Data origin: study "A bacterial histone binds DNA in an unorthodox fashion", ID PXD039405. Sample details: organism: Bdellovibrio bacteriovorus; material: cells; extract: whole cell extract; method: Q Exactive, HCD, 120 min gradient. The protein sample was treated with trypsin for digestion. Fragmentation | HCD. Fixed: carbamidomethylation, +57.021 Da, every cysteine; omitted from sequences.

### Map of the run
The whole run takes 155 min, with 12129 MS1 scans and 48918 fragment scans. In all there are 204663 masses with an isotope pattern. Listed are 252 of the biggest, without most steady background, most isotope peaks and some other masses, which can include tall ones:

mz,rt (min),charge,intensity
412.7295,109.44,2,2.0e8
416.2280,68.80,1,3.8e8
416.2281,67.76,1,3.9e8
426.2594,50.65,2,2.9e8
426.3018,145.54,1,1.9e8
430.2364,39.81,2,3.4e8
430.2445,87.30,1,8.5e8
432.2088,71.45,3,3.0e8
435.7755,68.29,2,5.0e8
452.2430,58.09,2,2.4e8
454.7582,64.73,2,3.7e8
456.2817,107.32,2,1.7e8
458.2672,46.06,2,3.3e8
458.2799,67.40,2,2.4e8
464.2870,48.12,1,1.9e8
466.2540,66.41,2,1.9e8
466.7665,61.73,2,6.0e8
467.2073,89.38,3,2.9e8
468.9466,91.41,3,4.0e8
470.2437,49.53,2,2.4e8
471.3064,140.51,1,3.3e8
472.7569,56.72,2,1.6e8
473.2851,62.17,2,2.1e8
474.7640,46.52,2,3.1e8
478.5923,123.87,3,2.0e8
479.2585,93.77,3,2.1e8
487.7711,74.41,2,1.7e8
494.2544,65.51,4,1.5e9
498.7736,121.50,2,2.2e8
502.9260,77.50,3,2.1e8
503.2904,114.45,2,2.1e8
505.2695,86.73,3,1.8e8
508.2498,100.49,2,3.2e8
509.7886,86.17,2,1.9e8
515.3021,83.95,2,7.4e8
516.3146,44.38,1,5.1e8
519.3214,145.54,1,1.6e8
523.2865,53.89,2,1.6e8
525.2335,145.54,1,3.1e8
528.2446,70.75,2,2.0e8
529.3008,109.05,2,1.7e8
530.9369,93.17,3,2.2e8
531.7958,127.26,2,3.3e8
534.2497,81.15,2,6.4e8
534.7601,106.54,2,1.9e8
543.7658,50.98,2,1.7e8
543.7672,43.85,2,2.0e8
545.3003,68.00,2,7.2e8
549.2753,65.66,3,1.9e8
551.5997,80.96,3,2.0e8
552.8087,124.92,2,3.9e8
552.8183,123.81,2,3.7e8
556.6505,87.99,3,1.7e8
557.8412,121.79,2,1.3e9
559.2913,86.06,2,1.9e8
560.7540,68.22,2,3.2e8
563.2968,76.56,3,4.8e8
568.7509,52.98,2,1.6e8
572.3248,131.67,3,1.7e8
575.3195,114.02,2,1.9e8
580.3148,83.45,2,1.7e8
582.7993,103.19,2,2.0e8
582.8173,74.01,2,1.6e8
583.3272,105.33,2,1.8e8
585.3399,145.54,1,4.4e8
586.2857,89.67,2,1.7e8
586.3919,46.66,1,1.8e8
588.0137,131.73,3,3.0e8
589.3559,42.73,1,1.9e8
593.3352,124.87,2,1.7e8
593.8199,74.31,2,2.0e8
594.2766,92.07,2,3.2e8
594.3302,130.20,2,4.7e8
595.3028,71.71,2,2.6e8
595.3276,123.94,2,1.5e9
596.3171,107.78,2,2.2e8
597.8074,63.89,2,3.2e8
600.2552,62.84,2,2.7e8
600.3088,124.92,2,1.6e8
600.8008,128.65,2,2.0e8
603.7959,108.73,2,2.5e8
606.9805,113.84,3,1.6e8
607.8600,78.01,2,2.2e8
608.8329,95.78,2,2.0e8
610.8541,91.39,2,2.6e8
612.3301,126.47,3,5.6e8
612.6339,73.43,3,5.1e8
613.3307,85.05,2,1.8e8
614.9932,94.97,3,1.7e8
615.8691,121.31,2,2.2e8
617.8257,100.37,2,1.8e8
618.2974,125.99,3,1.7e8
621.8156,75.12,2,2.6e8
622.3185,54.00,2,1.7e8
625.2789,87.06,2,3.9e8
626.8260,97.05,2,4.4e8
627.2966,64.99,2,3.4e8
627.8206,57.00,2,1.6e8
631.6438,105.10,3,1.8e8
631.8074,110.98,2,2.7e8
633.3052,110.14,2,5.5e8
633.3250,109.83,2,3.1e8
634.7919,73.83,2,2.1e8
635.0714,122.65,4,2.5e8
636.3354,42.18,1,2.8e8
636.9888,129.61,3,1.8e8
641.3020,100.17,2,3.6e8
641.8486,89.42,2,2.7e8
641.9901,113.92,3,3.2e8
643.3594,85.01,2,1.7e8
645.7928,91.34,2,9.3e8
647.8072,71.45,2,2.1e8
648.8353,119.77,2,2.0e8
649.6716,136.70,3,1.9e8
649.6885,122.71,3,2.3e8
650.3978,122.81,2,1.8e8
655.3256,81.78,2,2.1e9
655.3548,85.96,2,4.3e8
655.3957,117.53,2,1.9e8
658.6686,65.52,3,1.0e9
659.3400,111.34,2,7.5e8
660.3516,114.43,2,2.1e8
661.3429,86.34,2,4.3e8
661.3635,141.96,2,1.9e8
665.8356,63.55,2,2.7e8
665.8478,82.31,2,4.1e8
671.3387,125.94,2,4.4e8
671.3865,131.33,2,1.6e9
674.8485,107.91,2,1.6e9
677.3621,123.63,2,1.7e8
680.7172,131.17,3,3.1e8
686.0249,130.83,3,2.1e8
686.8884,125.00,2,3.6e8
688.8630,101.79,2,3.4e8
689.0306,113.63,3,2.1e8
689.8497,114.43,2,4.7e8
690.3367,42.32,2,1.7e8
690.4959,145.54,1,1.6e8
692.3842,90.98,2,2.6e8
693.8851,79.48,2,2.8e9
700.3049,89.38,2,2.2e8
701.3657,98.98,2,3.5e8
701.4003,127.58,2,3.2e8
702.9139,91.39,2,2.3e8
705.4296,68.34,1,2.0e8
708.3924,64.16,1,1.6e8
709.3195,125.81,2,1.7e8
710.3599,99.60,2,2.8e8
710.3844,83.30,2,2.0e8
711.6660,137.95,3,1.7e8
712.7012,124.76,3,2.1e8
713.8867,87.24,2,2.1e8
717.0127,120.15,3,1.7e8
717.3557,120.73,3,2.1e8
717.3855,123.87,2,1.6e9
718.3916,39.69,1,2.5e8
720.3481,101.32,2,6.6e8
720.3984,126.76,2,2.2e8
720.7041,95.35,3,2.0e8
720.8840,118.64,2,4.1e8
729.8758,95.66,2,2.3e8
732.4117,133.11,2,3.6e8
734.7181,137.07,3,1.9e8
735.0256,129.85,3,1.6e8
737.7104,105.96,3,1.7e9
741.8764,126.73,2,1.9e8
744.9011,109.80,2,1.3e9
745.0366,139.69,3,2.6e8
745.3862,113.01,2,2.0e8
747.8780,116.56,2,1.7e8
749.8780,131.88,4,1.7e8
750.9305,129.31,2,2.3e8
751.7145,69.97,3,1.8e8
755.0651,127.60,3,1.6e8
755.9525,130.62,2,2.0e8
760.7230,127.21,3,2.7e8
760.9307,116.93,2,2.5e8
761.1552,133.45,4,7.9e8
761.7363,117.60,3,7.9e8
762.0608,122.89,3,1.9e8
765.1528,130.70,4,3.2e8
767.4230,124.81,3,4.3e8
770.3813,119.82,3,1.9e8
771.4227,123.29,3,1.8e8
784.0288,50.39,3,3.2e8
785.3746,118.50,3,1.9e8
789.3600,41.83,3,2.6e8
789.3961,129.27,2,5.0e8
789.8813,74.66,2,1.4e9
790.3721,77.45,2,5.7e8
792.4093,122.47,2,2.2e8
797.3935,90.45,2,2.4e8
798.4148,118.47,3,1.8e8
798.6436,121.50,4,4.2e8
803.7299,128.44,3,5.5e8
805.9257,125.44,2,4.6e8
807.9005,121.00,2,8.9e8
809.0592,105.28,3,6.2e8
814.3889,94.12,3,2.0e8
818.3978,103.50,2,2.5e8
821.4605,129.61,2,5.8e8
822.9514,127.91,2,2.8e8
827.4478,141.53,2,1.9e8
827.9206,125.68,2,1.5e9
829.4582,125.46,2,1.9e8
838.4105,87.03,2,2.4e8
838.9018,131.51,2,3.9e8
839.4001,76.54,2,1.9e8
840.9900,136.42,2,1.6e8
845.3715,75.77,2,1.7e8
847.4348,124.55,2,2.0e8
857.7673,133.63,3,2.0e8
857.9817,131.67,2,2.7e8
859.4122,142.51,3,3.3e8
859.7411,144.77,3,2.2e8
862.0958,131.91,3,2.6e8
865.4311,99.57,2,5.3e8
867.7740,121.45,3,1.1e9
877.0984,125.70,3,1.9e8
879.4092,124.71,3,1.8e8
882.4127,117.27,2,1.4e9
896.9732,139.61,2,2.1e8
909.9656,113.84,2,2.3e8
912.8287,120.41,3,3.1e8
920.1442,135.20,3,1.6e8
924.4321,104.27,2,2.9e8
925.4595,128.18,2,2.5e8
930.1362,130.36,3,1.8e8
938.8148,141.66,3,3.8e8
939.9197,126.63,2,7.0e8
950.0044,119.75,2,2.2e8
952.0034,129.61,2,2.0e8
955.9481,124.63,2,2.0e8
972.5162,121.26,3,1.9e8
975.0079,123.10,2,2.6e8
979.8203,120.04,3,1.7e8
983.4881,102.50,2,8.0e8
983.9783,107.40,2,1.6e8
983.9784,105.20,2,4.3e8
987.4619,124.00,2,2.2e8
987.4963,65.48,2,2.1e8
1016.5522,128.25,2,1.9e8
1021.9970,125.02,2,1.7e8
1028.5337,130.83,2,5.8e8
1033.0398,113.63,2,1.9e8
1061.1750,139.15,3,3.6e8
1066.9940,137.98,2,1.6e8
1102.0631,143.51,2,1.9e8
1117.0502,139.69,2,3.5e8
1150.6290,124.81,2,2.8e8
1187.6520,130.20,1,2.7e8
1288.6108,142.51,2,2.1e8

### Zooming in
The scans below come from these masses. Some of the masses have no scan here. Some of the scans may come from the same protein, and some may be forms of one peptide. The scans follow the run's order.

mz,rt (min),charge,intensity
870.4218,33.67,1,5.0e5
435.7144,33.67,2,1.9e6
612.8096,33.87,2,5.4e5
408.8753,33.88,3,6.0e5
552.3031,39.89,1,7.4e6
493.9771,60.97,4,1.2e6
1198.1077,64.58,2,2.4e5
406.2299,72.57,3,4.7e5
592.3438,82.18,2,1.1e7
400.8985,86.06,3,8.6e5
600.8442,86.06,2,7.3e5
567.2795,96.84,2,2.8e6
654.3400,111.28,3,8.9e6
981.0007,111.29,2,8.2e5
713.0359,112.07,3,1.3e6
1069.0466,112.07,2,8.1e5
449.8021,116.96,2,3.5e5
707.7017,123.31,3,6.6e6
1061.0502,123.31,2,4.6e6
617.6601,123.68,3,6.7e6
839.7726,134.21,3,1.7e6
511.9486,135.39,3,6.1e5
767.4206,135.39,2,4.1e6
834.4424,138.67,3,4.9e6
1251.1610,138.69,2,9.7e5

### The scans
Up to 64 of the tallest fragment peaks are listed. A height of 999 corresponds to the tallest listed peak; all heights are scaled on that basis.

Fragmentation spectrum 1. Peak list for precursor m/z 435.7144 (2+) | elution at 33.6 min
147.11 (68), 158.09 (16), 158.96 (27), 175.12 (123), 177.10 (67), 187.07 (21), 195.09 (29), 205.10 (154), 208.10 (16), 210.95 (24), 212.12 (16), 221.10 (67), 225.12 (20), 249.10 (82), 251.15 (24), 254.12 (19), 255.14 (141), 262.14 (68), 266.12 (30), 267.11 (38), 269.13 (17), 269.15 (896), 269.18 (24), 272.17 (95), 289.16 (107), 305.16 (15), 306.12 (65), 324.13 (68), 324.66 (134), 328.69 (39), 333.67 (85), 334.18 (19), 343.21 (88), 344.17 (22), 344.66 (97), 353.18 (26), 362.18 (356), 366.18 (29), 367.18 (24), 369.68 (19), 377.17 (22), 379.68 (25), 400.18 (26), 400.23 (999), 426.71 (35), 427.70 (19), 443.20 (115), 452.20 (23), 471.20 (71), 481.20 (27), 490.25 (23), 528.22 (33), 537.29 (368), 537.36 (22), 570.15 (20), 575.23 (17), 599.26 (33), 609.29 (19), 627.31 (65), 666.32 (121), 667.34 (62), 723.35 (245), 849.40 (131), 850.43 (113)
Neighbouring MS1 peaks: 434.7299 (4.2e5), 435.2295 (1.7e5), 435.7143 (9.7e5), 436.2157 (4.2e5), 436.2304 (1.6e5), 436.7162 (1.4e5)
Peak identities: y1 at 175.12, y2 at 272.17, y3 at 343.21, y4 at 400.23, y5 at 537.29, y5^2+ at 269.15, y6 at 666.32, y6^2+ at 333.67, y7 at 723.35, y7^2+ at 362.18, b2 at 205.10, b4 at 471.20, b5 at 528.22, b6 at 599.26, y1-NH3 at 158.09, y2-NH3 at 255.14, y6-H2O^2+ at 324.66, y7-H2O^2+ at 353.18, a2 at 177.10, a4 at 443.20, prec-H2O^2+ at 426.71, internal-GE at 187.07, internal-HG at 195.09, internal-EH-H2O at 249.10, internal-HGA at 266.12, internal-EH at 267.11, internal-GEH-H2O at 306.12, internal-GEH at 324.13
Peptide matches:
1) FGEHGAPR: near certain, 99%

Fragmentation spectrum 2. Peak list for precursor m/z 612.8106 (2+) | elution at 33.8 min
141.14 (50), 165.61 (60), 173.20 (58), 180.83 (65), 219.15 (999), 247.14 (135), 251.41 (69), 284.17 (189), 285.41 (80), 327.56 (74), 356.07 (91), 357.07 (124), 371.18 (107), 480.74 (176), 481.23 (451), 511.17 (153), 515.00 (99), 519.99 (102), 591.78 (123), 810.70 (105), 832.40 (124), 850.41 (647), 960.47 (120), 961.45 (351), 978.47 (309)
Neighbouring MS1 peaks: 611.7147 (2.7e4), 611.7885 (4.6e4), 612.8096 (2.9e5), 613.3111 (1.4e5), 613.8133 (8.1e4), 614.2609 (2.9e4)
Peak identities: y2 at 284.17, y8 at 850.41, y9 at 978.47, b2 at 247.14, y8-H2O at 832.40, y9-H2O at 960.47, y9-NH3 at 961.45, y9-H2O^2+ at 480.74, y9-NH3^2+ at 481.23, a2 at 219.15
Peptide matches:
1) FVQGDVASHHK: very likely, 90%

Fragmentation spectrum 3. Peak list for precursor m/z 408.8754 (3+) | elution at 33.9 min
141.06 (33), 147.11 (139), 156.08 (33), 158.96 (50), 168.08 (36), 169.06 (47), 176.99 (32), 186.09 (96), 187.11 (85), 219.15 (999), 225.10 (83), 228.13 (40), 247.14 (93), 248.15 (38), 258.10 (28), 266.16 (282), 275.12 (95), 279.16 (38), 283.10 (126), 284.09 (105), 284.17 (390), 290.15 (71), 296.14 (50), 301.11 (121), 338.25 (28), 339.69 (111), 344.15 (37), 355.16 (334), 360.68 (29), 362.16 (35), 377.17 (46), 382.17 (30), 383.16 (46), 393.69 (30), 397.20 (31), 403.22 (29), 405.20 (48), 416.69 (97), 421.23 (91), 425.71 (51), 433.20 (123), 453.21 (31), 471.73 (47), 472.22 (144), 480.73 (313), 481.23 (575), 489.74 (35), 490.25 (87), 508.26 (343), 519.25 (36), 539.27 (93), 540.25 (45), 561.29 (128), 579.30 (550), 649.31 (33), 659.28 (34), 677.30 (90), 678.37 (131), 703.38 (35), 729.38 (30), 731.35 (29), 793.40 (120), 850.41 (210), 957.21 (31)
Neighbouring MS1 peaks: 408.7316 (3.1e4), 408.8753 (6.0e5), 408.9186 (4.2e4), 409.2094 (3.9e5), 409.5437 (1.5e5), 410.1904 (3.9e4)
Same neutral mass as scan 2, in a different charge state and at about the same time. Shared peaks include scan 2's b2, y2 and y8.
Peak identities: y1 at 147.11, y2 at 284.17, y3 at 421.23, y4 at 508.26, y5 at 579.30, y5^2+ at 290.15, y6 at 678.37, y6^2+ at 339.69, y7 at 793.40, y7^2+ at 397.20, y8 at 850.41, y8^2+ at 425.71, y9^2+ at 489.74, y10^2+ at 539.27, b2 at 247.14, y2-H2O at 266.16, y4-H2O at 490.25, y5-H2O at 561.29, y9-H2O^2+ at 480.73, y9-NH3^2+ at 481.23, a2 at 219.15, internal-QG at 186.09, internal-SH at 225.10, internal-VQ at 228.13, internal-HH at 275.12, internal-ASH at 296.14, internal-QGD at 301.11, internal-SHH-H2O at 344.15, internal-SHH at 362.16, internal-ASHH at 433.20
Peptide matches:
1) FVQGDVASHHK: near certain, 99%

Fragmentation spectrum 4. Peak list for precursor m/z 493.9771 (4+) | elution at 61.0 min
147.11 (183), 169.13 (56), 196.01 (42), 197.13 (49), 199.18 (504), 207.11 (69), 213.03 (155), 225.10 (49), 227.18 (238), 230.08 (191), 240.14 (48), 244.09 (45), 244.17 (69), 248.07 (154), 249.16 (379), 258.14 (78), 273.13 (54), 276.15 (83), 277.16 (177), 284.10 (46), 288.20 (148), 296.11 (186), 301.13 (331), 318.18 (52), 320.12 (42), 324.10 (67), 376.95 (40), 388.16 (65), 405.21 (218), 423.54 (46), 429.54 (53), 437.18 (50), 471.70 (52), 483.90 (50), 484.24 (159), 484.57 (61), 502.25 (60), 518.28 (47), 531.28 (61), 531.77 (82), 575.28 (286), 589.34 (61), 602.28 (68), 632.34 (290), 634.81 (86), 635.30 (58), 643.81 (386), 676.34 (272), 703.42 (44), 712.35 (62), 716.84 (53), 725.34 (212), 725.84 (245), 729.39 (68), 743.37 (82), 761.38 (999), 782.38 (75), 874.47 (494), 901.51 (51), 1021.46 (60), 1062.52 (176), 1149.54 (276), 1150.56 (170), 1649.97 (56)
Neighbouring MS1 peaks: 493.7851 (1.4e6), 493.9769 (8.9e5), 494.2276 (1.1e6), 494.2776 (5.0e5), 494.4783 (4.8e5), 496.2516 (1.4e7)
Peak identities: y1 at 147.11, y2 at 276.15, y4 at 502.25, y6 at 729.39, y9 at 1062.52, y9^2+ at 531.77, y10 at 1149.54, y10^2+ at 575.28, y11^2+ at 643.81, y11^3+ at 429.54, y12^2+ at 725.34, y12^3+ at 483.90, b2 at 248.07, y2-H2O at 258.14, y4-H2O at 484.24, y6-NH3 at 712.35, y11-H2O^2+ at 634.81, y11-NH3^2+ at 635.30, y12-NH3^2+ at 716.84, internal-YHS at 388.16, internal-CYL at 437.18, y12^2+ isotope at 725.84
Peptide matches:
1) SCYLYHSGEFARPEEK: near certain, 99%
Probably co-isolated: ILENLSGNK [z=2] - b2 at 227.18, y3 at 318.18, y4 at 405.21, y6 at 632.34, y7 at 761.38, y8 at 874.47

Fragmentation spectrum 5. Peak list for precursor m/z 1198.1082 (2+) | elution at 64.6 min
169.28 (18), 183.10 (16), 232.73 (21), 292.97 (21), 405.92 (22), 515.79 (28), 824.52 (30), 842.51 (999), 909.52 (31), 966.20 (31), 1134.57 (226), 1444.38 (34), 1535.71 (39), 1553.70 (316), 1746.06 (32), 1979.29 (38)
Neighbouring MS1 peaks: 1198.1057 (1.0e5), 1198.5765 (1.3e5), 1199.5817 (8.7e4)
Peak identities: nothing assigned
Peptide matches: none found

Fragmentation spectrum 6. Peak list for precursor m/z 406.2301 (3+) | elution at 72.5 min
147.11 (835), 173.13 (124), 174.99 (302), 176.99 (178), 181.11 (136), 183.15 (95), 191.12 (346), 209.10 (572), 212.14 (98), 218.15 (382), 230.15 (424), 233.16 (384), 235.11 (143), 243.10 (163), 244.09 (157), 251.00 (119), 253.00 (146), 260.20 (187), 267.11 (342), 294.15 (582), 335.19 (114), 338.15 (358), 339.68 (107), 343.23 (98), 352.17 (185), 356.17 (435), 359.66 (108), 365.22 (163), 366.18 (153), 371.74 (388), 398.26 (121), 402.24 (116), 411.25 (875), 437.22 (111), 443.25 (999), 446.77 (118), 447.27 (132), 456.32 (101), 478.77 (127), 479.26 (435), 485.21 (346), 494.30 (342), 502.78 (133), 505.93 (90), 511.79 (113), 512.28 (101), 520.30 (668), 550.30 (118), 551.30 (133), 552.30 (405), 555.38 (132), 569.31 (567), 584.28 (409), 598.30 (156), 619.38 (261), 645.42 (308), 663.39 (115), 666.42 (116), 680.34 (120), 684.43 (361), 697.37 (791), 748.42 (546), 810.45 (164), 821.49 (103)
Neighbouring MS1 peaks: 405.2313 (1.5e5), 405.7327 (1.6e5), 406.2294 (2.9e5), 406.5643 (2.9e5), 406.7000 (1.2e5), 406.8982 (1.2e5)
Peak identities: y1 at 147.11, y2 at 294.15, y5 at 619.38, y6 at 748.42, y7^2+ at 443.25, y8^2+ at 478.77, y9^2+ at 552.30, b5 at 598.30, b6 at 697.37, b7 at 810.45, y2-CH4SO at 230.15, y3-CH4SO at 343.23, y4-CH4SO at 456.32, y5-CH4SO at 555.38, y6-CH4SO at 684.43, y7-CH4SO at 821.49, y7-CH4SO^2+ at 411.25, y8-CH4SO^2+ at 446.77, a2 at 233.16, internal-AHE at 338.15, internal-FAH at 356.17, internal-HEV at 366.18, internal-HEVL at 479.26, internal-FAHE at 485.21, y8-CH4SO^2+ isotope at 447.27
Peptide matches:
1) IFAHEVLLM[+15.9949]K: near certain, 99%

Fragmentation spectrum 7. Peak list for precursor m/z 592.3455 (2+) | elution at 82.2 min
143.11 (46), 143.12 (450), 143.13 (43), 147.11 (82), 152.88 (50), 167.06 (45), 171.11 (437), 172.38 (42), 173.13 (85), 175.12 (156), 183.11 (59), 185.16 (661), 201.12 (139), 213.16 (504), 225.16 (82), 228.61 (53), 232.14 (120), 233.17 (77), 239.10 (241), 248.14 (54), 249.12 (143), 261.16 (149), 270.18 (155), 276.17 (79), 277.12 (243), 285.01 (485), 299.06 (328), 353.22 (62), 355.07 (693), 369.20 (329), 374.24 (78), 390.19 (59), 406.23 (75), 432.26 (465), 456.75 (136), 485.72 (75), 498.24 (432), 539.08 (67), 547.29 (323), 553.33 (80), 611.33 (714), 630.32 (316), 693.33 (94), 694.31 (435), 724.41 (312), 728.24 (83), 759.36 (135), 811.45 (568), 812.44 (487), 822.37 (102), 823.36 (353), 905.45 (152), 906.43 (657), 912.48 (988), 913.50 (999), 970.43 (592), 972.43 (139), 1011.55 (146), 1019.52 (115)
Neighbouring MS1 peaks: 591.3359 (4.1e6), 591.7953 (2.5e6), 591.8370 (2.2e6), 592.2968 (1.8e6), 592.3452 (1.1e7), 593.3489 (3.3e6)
Peak identities: nothing assigned
Peptide matches: no peptide assigned

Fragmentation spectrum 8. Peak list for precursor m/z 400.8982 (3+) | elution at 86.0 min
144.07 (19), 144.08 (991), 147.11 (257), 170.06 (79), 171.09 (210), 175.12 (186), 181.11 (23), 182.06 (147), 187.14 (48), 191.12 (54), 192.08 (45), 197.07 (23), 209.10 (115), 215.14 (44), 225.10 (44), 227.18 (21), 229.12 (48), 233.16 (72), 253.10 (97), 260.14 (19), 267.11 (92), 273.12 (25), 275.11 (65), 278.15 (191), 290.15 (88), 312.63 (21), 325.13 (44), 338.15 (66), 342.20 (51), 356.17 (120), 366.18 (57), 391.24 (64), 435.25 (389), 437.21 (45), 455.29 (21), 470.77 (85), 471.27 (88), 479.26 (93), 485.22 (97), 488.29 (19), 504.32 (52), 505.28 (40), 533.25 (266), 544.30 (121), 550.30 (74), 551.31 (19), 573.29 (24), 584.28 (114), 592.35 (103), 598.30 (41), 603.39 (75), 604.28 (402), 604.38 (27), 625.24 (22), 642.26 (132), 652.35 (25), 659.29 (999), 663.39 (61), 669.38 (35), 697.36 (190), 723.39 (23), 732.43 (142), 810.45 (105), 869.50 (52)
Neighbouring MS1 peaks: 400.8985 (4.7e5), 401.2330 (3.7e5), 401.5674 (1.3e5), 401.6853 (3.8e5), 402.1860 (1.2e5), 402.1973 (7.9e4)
Against scan 6, this peptide measures about 16.00 Da lighter. Shared peaks include that scan's b5, b6, b7 and y1. Shifted by that mass, divided by the ion's charge: scan 6's y2 to 278.15, y5 to 603.39, y6 to 732.43, y7^2+ to 435.25, y8^2+ to 470.77.
Peak identities: y1 at 147.11, y2 at 278.15, y3 at 391.24, y4 at 504.32, y5 at 603.39, y6 at 732.43, y7 at 869.50, y7^2+ at 435.25, y8^2+ at 470.77, y9^2+ at 544.30, b5 at 598.30, b6 at 697.36, b7 at 810.45, y2-H2O at 260.14, a2 at 233.16, a6 at 669.38, internal-AHE at 338.15, internal-EVL at 342.20, internal-FAH at 356.17, internal-HEV at 366.18, internal-AHEV at 437.21, internal-EVLL at 455.29, internal-HEVL at 479.26, internal-FAHE at 485.22, y8^2+ isotope at 471.27
Peptide matches:
1) IFAHEVLLMK: near certain, 99%

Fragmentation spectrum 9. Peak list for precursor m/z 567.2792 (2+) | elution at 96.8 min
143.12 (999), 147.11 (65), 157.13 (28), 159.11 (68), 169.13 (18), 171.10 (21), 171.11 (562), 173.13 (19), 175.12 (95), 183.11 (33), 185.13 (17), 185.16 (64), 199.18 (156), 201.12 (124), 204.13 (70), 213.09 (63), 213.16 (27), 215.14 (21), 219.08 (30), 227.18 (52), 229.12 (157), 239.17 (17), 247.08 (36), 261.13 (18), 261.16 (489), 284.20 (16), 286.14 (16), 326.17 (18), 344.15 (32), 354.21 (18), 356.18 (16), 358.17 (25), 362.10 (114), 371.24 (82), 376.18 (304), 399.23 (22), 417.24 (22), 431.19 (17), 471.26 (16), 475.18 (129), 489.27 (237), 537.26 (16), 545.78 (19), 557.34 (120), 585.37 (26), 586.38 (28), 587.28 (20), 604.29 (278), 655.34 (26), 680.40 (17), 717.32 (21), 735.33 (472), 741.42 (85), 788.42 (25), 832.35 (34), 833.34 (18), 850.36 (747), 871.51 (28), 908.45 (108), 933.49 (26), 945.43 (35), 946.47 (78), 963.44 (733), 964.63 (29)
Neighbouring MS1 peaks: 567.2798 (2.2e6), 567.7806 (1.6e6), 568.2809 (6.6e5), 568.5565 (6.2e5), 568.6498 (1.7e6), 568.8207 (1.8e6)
Peak identities: y1 at 147.11, y2 at 204.13, y3 at 261.16, y4 at 376.18, y5 at 489.27, y6 at 604.29, y7 at 735.33, y8 at 850.36, y9 at 963.44, b2 at 171.11, b3 at 284.20, b4 at 399.23, y4-H2O at 358.17, y5-H2O at 471.26, y7-H2O at 717.32, y8-H2O at 832.35, y8-NH3 at 833.34, y9-H2O at 945.43, a2 at 143.12, internal-VL-CO at 185.16, internal-LD-CO at 201.12, internal-VL at 213.16, internal-DM-CO at 219.08, internal-LD at 229.12, internal-DM at 247.08, internal-LDG at 286.14, internal-DLD at 344.15, internal-DMD at 362.10, internal-LDMD at 475.18
Peptide matches:
1) AVLDMDLDGGK: near certain, 99%

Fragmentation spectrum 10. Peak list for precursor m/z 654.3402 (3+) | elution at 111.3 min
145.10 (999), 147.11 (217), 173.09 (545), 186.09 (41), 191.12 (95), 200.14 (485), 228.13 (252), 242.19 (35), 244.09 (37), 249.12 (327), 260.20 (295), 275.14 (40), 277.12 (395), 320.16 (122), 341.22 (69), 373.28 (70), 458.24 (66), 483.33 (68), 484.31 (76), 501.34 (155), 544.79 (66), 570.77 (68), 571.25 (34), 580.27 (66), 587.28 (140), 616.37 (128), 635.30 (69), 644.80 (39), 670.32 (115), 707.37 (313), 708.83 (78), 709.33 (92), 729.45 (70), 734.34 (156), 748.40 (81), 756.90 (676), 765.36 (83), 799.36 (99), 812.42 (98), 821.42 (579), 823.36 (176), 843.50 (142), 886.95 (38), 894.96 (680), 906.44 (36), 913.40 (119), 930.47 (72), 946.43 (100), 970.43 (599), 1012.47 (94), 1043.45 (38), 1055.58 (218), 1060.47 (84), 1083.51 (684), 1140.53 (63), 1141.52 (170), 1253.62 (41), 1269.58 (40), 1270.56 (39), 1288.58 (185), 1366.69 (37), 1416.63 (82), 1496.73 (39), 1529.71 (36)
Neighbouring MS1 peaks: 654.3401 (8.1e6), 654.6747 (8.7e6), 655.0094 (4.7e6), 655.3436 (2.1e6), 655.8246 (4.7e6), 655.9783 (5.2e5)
Peak identities: y1 at 147.11, y2 at 260.20, y3 at 373.28, y4 at 501.34, y5 at 616.37, y6 at 729.45, y7 at 843.50, y9 at 1055.58, y12^2+ at 707.37, y13^2+ at 756.90, y14^2+ at 821.42, y15^2+ at 894.96, y16^2+ at 930.47, b2 at 173.09, b3 at 320.16, b6 at 635.30, b8 at 906.44, y2-H2O at 242.19, y4-H2O at 483.33, y4-NH3 at 484.31, y13-NH3^2+ at 748.40, y14-H2O^2+ at 812.42, a2 at 145.10, internal-NL-CO at 200.14, internal-NL at 228.13, internal-DQ at 244.09, internal-FE-CO at 249.12, internal-FE at 277.12, internal-VSRD at 458.24
Peptide matches:
1) TAFEVSRDPDNLDQLLK: near certain, 99%

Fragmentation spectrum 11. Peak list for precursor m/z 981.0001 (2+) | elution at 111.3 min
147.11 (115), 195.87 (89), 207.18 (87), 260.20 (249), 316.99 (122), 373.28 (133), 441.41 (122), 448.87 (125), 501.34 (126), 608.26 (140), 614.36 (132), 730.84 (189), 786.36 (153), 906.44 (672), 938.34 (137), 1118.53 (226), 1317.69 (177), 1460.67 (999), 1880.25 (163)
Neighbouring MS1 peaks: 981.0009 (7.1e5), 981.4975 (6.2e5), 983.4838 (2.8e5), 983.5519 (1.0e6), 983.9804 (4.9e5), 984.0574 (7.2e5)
The same neutral mass as scan 10, at another charge and at about the same time. The peaks in common include that scan's b8, y1, y2, y3 and y4.
Peak identities: y1 at 147.11, y2 at 260.20, y3 at 373.28, y4 at 501.34, b8 at 906.44, b10 at 1118.53, b13 at 1460.67, b13^2+ at 730.84, b11-NH3^2+ at 608.26, b14-NH3^2+ at 786.36
Peptide matches:
1) TAFEVSRDPDNLDQLLK: very likely, 90%

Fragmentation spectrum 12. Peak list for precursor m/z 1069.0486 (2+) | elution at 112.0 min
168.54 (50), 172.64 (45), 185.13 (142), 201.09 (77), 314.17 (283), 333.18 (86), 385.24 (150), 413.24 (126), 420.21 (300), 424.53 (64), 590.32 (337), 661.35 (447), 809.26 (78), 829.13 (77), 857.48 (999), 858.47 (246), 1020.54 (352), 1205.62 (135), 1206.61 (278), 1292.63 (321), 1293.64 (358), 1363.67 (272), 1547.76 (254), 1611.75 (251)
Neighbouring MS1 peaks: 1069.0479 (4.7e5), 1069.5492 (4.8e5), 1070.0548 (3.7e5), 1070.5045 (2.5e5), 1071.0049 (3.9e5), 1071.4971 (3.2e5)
Peak identities: y3 at 333.18, y4 at 420.21, y6 at 590.32, y7 at 661.35, y9 at 857.48, y10 at 1020.54, y12 at 1205.62, y13 at 1292.63, y14 at 1363.67, y16 at 1611.75, b2 at 185.13, b3 at 314.17, b4 at 413.24, b15 at 1547.76, a4 at 385.24, internal-AE at 201.09, y13 isotope at 1293.64
Peptide matches:
1) LAEVLTM[+15.9949]ASGQYPVAGLSGEK: near certain, 99%

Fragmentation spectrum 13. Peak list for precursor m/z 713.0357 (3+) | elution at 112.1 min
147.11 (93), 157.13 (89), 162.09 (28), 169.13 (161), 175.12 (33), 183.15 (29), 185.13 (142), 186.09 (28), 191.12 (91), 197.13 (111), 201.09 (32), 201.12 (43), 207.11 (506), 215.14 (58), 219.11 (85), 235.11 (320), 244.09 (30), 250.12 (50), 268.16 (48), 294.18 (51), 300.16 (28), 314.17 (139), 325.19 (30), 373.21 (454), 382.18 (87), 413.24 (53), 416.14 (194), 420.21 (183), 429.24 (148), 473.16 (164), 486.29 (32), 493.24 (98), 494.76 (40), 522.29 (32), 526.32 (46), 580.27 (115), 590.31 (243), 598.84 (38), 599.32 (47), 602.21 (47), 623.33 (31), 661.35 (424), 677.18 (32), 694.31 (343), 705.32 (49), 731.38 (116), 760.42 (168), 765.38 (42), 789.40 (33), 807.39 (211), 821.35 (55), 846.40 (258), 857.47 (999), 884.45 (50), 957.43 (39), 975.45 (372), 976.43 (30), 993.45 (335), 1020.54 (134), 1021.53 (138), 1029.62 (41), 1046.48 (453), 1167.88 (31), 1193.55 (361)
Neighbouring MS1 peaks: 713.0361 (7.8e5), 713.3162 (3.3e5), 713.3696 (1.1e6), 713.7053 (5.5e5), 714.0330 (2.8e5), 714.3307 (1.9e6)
Same neutral mass as scan 12, in a different charge state and at about the same time. Recurring here: that scan's b2, b3, b4, y4, y6, y7, y9 and y10.
Peak identities: y1 at 147.11, y4 at 420.21, y6 at 590.31, y7 at 661.35, y8 at 760.42, y9 at 857.47, y9^2+ at 429.24, y10 at 1020.54, b2 at 185.13, b3 at 314.17, b4 at 413.24, b5 at 526.32, a2 at 157.13, internal-PVA at 268.16, internal-AEV at 300.16
Peptide matches:
1) LAEVLTM[+15.9949]ASGQYPVAGLSGEK: near certain, 99%

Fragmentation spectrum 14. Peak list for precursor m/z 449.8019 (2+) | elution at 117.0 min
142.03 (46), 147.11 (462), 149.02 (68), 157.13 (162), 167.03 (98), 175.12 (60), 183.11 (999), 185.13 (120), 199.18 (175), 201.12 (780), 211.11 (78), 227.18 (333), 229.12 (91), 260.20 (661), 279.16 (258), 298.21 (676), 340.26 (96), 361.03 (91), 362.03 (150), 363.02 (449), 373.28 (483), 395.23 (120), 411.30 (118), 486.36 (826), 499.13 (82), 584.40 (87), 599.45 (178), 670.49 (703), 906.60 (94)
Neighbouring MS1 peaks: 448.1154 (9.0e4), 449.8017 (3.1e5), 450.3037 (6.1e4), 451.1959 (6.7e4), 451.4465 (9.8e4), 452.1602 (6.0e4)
Peak identities: y1 at 147.11, y2 at 260.20, y3 at 373.28, y4 at 486.36, y5 at 599.45, y6 at 670.49, b2 at 229.12, b2-H2O at 211.11, b4-H2O at 395.23, a2 at 201.12, internal-AL-CO at 157.13, internal-AL at 185.13, internal-LL-CO at 199.18, internal-LL at 227.18, internal-ALL at 298.21, internal-LLL at 340.26, internal-ALLL at 411.30
Peptide matches:
1) EVALLLLK: near certain, 99%

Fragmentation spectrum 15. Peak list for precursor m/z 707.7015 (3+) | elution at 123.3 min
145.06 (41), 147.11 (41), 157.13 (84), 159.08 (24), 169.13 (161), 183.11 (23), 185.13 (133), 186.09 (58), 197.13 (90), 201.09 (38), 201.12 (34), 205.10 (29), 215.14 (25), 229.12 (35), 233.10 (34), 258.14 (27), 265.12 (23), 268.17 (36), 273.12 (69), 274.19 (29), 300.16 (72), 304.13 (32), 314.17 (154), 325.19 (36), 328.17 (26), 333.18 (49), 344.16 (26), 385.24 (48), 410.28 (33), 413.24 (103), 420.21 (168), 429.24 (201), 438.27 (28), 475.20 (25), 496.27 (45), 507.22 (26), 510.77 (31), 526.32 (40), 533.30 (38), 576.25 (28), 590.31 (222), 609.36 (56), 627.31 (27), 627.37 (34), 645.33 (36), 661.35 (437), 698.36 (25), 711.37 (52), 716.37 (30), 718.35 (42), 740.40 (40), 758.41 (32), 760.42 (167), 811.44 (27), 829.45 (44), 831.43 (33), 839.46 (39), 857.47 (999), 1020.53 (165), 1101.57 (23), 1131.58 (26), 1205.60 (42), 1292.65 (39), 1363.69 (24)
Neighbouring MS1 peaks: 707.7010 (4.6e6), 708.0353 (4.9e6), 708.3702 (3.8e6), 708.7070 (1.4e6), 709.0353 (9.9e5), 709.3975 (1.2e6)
Against scan 12, this peptide measures about 16.00 Da lighter. Recurring here: that scan's y3, y4, y6, y7, y9, y10, y13 and y14.
Peak identities: y1 at 147.11, y3 at 333.18, y4 at 420.21, y5 at 533.30, y6 at 590.31, y7 at 661.35, y8 at 760.42, y9 at 857.47, y9^2+ at 429.24, y10 at 1020.53, y10^2+ at 510.77, y13 at 1292.65, y14 at 1363.69, b2 at 185.13, b3 at 314.17, b4 at 413.24, b5 at 526.32, b6 at 627.37, b7 at 758.41, b8 at 829.45, b11 at 1101.57, y2-H2O at 258.14, y9-H2O at 839.46, b6-H2O at 609.36, b7-H2O at 740.40, b8-H2O at 811.44, a2 at 157.13, a4 at 385.24, internal-SG at 145.06, internal-AS at 159.08, internal-PV-CO at 169.13, internal-LS-H2O at 183.11, internal-GQ at 186.09, internal-PV at 197.13, internal-AE at 201.09, internal-LS at 201.12, internal-TM-CO at 205.10, internal-LT at 215.14, internal-EV at 229.12, internal-TM at 233.10, internal-PVA at 268.17, internal-SGQ at 273.12, internal-AEV at 300.16, internal-TMA at 304.13, internal-PVAG at 325.19, internal-ASGQ at 344.16, internal-PVAGL at 438.27
Peptide matches:
1) LAEVLTMASGQYPVAGLSGEK: near certain, 99%

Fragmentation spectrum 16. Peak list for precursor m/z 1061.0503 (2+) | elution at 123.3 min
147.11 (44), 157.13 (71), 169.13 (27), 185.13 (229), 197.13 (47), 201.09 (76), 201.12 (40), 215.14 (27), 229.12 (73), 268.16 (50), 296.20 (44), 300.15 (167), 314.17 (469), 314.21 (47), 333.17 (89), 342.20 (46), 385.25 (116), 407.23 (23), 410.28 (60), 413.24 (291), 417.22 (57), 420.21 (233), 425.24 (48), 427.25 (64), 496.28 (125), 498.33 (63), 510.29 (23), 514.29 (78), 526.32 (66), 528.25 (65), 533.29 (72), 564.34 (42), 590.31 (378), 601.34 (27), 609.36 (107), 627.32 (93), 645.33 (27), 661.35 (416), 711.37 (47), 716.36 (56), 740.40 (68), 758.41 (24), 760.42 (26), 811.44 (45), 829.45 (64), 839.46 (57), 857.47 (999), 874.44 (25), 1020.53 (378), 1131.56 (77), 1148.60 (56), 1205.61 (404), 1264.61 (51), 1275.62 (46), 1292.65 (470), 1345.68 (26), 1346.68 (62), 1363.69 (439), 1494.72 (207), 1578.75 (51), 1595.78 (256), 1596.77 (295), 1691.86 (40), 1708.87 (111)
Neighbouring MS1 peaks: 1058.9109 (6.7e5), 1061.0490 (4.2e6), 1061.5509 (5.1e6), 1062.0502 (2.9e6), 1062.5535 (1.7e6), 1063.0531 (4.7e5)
Same neutral mass as scan 15, at another charge and at about the same time. Recurring here: scan 15's y5, y6, y7, y8, y9, y10, y13 and y14.
Peak identities: y1 at 147.11, y3 at 333.17, y4 at 420.21, y5 at 533.29, y6 at 590.31, y7 at 661.35, y8 at 760.42, y9 at 857.47, y10 at 1020.53, y11 at 1148.60, y12 at 1205.61, y13 at 1292.65, y14 at 1363.69, y15 at 1494.72, y16 at 1595.78, y17 at 1708.87, b2 at 185.13, b3 at 314.17, b4 at 413.24, b5 at 526.32, b7 at 758.41, b8 at 829.45, b12 at 1264.61, y9-H2O at 839.46, y11-NH3 at 1131.56, y13-NH3 at 1275.62, y14-H2O at 1345.68, y16-NH3 at 1578.75, b6-H2O at 609.36, b7-H2O at 740.40, b8-H2O at 811.44, a2 at 157.13, a4 at 385.25, a5 at 498.33, internal-PV-CO at 169.13, internal-PV at 197.13, internal-AE at 201.09, internal-LS at 201.12, internal-LT at 215.14, internal-EV at 229.12, internal-PVA at 268.16, internal-VLT-H2O at 296.20, internal-AEV at 300.15, internal-VLT at 314.21, internal-EVL at 342.20, internal-LTMA at 417.22, y16 isotope at 1596.77
Peptide matches:
1) LAEVLTMASGQYPVAGLSGEK: near certain, 99%

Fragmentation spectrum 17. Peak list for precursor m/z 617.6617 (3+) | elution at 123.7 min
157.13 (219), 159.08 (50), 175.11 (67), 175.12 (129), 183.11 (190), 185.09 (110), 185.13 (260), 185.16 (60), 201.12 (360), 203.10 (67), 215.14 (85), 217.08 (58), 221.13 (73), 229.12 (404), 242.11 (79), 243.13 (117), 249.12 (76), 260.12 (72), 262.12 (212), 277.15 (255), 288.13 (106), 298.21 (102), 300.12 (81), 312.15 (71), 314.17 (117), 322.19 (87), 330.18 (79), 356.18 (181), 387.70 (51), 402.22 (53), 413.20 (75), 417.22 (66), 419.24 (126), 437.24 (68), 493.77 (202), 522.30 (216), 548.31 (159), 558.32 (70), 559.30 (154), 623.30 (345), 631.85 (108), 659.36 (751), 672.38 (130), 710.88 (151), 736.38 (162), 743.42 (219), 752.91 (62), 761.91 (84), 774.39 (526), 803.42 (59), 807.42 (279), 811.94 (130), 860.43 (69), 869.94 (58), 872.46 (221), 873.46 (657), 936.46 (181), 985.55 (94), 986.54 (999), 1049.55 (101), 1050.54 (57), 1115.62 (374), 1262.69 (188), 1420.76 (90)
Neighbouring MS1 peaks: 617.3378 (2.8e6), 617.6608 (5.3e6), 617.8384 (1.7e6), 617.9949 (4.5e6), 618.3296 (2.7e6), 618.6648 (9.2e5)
Peak identities: nothing assigned
Peptide matches: not identified
A peptide near this m/z would explain some peaks: ALLEALGM[+15.9949]PFR [z=2] - y1 at 175.12, b2 at 185.13, b3 at 298.21, y2 at 322.19, y3 at 419.24, y5 at 623.30, y6 at 736.38, y7 at 807.42, y8 at 936.46, y9 at 1049.55

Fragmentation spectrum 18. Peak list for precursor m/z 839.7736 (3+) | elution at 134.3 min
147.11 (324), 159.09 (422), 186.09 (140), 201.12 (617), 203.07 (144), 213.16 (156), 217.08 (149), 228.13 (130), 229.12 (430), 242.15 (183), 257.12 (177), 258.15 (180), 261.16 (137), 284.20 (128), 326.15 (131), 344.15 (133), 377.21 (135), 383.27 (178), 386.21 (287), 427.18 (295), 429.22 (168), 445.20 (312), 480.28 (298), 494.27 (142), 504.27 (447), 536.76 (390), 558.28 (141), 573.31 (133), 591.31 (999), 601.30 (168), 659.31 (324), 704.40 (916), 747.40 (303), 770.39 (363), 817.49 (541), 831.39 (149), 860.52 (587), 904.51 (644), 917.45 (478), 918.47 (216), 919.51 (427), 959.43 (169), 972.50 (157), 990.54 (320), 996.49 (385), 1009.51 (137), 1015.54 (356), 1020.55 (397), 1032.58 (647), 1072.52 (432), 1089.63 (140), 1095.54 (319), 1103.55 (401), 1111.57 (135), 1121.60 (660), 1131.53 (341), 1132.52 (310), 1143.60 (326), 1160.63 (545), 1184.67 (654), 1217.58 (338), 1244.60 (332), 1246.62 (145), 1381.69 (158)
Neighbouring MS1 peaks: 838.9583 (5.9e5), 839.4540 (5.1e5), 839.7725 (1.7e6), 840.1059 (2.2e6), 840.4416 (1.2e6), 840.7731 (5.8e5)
Peak identities: y1 at 147.11, y4 at 504.27, y5 at 591.31, y6 at 704.40, y7 at 817.49, y8 at 904.51, y9 at 1032.58, y10 at 1160.63, b6 at 601.30, b8 at 831.39, b10 at 1131.53, b11 at 1244.60, y2-NH3 at 258.15, y3-NH3 at 386.21, y5-H2O at 573.31, y9-NH3 at 1015.54, y10-NH3 at 1143.60, a3 at 242.15, internal-PALM[+15.9949] at 429.22, internal-PALM[+15.9949]TE at 659.31, imm W at 159.09
Peptide matches:
1) ATPALM[+15.9949]TEWNLLQQSLLSTQQK: near certain, 99%
Probably co-isolated: DIDTLTCPALVVFSK [z=2] - b2 at 229.12, b3 at 344.15, b4 at 445.20, y4 at 480.28, b5 at 558.28, y9 at 1020.55, y10 at 1121.60

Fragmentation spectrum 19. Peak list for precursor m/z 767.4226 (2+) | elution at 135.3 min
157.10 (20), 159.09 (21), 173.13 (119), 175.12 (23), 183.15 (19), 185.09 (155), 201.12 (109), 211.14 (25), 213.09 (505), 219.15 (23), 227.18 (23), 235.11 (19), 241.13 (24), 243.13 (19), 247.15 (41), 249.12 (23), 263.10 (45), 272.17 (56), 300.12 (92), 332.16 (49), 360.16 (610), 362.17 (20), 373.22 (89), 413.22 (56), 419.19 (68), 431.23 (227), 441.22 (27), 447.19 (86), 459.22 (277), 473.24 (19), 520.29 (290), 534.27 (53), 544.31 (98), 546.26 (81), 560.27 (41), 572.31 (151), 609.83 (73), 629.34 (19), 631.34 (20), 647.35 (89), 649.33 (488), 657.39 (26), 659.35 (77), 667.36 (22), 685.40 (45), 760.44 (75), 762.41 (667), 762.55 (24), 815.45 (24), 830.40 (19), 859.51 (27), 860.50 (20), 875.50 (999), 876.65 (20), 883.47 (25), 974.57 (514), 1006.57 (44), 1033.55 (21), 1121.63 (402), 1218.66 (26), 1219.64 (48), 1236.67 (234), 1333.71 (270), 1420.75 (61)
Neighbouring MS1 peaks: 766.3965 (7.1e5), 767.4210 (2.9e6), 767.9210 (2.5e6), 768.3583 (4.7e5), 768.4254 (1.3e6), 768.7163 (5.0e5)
Peak identities: y2 at 272.17, y3 at 373.22, y4 at 520.29, y5 at 649.33, y6 at 762.41, y7 at 875.50, y8 at 974.57, y9 at 1121.63, y10 at 1236.67, y11 at 1333.71, y11^2+ at 667.36, y12 at 1420.75, b2 at 201.12, b5 at 560.27, b6 at 659.35, y10-H2O at 1218.66, y10-NH3 at 1219.64, y10-H2O^2+ at 609.83, a2 at 173.13, internal-SP-CO at 157.10, internal-SP at 185.09, internal-PD at 213.09, internal-FV-CO at 219.15, internal-LL at 227.18, internal-DF-CO at 235.11, internal-LE at 243.13, internal-FV at 247.15, internal-FT at 249.12, internal-DF at 263.10, internal-SPD at 300.12, internal-PDF at 360.16, internal-SPDF at 447.19, internal-PDFV at 459.22, internal-EFTR at 534.27, internal-PDFVL at 572.31, internal-PDFVLL at 685.40
Peptide matches:
1) ISPDFVLLEFTRP: near certain, 99%

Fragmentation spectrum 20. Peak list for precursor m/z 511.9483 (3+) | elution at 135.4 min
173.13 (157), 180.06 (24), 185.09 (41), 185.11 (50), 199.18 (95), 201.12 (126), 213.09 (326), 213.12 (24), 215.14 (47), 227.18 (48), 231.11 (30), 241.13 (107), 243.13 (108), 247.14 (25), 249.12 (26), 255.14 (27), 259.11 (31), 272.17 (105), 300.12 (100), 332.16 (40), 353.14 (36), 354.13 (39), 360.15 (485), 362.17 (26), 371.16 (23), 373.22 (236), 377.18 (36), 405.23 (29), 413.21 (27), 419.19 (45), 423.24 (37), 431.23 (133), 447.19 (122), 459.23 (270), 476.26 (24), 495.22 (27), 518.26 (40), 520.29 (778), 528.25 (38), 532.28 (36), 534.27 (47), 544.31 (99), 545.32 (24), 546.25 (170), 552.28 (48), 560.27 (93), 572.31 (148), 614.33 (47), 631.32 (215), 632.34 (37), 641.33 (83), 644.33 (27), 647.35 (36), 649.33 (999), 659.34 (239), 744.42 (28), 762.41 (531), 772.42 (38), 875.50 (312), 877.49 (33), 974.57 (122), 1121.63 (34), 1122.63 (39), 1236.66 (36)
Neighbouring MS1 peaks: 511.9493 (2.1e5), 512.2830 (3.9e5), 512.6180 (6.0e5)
Same neutral mass as scan 19, at another charge and at about the same time. Recurring here: scan 19's y3, y4, y5, y6, y7, y8, y9 and y10.
Peak identities: y2 at 272.17, y3 at 373.22, y4 at 520.29, y5 at 649.33, y6 at 762.41, y7 at 875.50, y8 at 974.57, y9 at 1121.63, y10 at 1236.66, b2 at 201.12, b5 at 560.27, b6 at 659.34, b7 at 772.42, y2-NH3 at 255.14, y5-H2O at 631.32, b6-H2O at 641.33, a2 at 173.13, a5 at 532.28, internal-SP at 185.09, internal-LL-CO at 199.18, internal-PD at 213.09, internal-LE-CO at 215.14, internal-LL at 227.18, internal-FT-H2O at 231.11, internal-LE at 243.13, internal-FV at 247.14, internal-FT at 249.12, internal-SPD at 300.12, internal-PDF at 360.15, internal-DFV at 362.17, internal-FTR at 405.23, internal-SPDF at 447.19, internal-PDFV at 459.23, internal-EFTR at 534.27, y9 isotope at 1122.63
Peptide matches:
1) ISPDFVLLEFTRP: near certain, 99%

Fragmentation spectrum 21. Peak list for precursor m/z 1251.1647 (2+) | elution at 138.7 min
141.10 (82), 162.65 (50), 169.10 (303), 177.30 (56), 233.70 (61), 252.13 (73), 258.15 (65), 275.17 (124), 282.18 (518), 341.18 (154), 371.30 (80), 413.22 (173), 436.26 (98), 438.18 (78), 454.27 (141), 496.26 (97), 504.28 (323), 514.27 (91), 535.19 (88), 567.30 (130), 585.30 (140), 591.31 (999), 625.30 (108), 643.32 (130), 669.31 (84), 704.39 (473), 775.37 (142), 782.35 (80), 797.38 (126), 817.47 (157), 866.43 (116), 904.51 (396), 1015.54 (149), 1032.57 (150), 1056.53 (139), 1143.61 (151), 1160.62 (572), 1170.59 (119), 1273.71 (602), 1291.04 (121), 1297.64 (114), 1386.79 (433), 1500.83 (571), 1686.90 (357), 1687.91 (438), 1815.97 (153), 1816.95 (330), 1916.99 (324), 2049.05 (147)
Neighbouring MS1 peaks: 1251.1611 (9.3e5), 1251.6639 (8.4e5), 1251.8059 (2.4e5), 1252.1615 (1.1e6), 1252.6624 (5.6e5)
Relative to scan 18, this peptide measures about 15.98 Da lighter. Recurring here: that scan's y4, y5, y6, y7, y8, y9 and y10.
Peak identities: y2 at 275.17, y4 at 504.28, y5 at 591.31, y6 at 704.39, y7 at 817.47, y8 at 904.51, y9 at 1032.57, y10 at 1160.62, y11 at 1273.71, y12 at 1386.79, y13 at 1500.83, y14 at 1686.90, y15 at 1815.97, y16 at 1916.99, b4 at 341.18, b5 at 454.27, b6 at 585.30, y2-NH3 at 258.15, y9-NH3 at 1015.54, y10-NH3 at 1143.61, b3-H2O at 252.13, b5-H2O at 436.26, b6-H2O at 567.30, b8-H2O at 797.38, internal-PA-CO at 141.10, internal-PA at 169.10, internal-PAL at 282.18, internal-PALM at 413.22, internal-PALMT at 514.27, y14 isotope at 1687.91
Peptide matches:
1) ATPALMTEWNLLQQSLLSTQQK: very likely, 90%

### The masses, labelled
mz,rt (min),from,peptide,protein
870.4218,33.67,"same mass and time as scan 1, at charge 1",FGEHGAPR,pilT
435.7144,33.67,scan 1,FGEHGAPR,pilT
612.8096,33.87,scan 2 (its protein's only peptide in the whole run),FVQGDVASHHK,Bacterial bifunctional deaminase-reductase C-terminal domain-containing protein (Q6MNA4) (rests on one peptide)
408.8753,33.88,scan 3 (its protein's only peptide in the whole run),FVQGDVASHHK,Bacterial bifunctional deaminase-reductase C-terminal domain-containing protein (Q6MNA4) (rests on one peptide)
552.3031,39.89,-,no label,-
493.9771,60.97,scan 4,SCYLYHSGEFARPEEK,pilT
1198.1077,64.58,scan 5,no label,-
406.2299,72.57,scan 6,IFAHEVLLM[+15.9949]K,pilT
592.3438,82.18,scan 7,no label,-
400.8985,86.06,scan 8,IFAHEVLLMK,pilT
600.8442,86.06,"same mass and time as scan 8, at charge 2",IFAHEVLLMK,pilT
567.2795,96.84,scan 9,AVLDMDLDGGK,pilT
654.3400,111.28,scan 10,TAFEVSRDPDNLDQLLK,pilT
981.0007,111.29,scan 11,TAFEVSRDPDNLDQLLK,pilT
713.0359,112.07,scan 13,LAEVLTM[+15.9949]ASGQYPVAGLSGEK,pilT
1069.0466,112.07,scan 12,LAEVLTM[+15.9949]ASGQYPVAGLSGEK,pilT
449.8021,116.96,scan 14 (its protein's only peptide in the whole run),EVALLLLK,HTH luxR-type domain-containing protein (Q6MRI6) (rests on one peptide)
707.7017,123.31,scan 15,LAEVLTMASGQYPVAGLSGEK,pilT
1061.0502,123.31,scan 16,LAEVLTMASGQYPVAGLSGEK,pilT
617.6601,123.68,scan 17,no label,-
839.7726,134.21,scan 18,ATPALM[+15.9949]TEWNLLQQSLLSTQQK,pilT
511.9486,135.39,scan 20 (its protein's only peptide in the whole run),ISPDFVLLEFTRP,Glycosyltransferase RgtA/B/C/D-like domain-containing protein (Q6MGU0) (rests on one peptide)
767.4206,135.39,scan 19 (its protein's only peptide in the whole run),ISPDFVLLEFTRP,Glycosyltransferase RgtA/B/C/D-like domain-containing protein (Q6MGU0) (rests on one peptide)
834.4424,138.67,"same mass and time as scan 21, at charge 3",ATPALMTEWNLLQQSLLSTQQK,pilT
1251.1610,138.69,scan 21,ATPALMTEWNLLQQSLLSTQQK,pilT

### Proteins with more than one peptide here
- Scans 1, 4, 6, 8, 9, 10, 11, 12, 13, 15, 16, 18 and 21: 7 peptides of PilT twitching motility protein PilT (pilT, Q6MMW3). These scans cover residues 39-60, 93-103, 168-183, 241-279 and 327-343 of its 347 residues.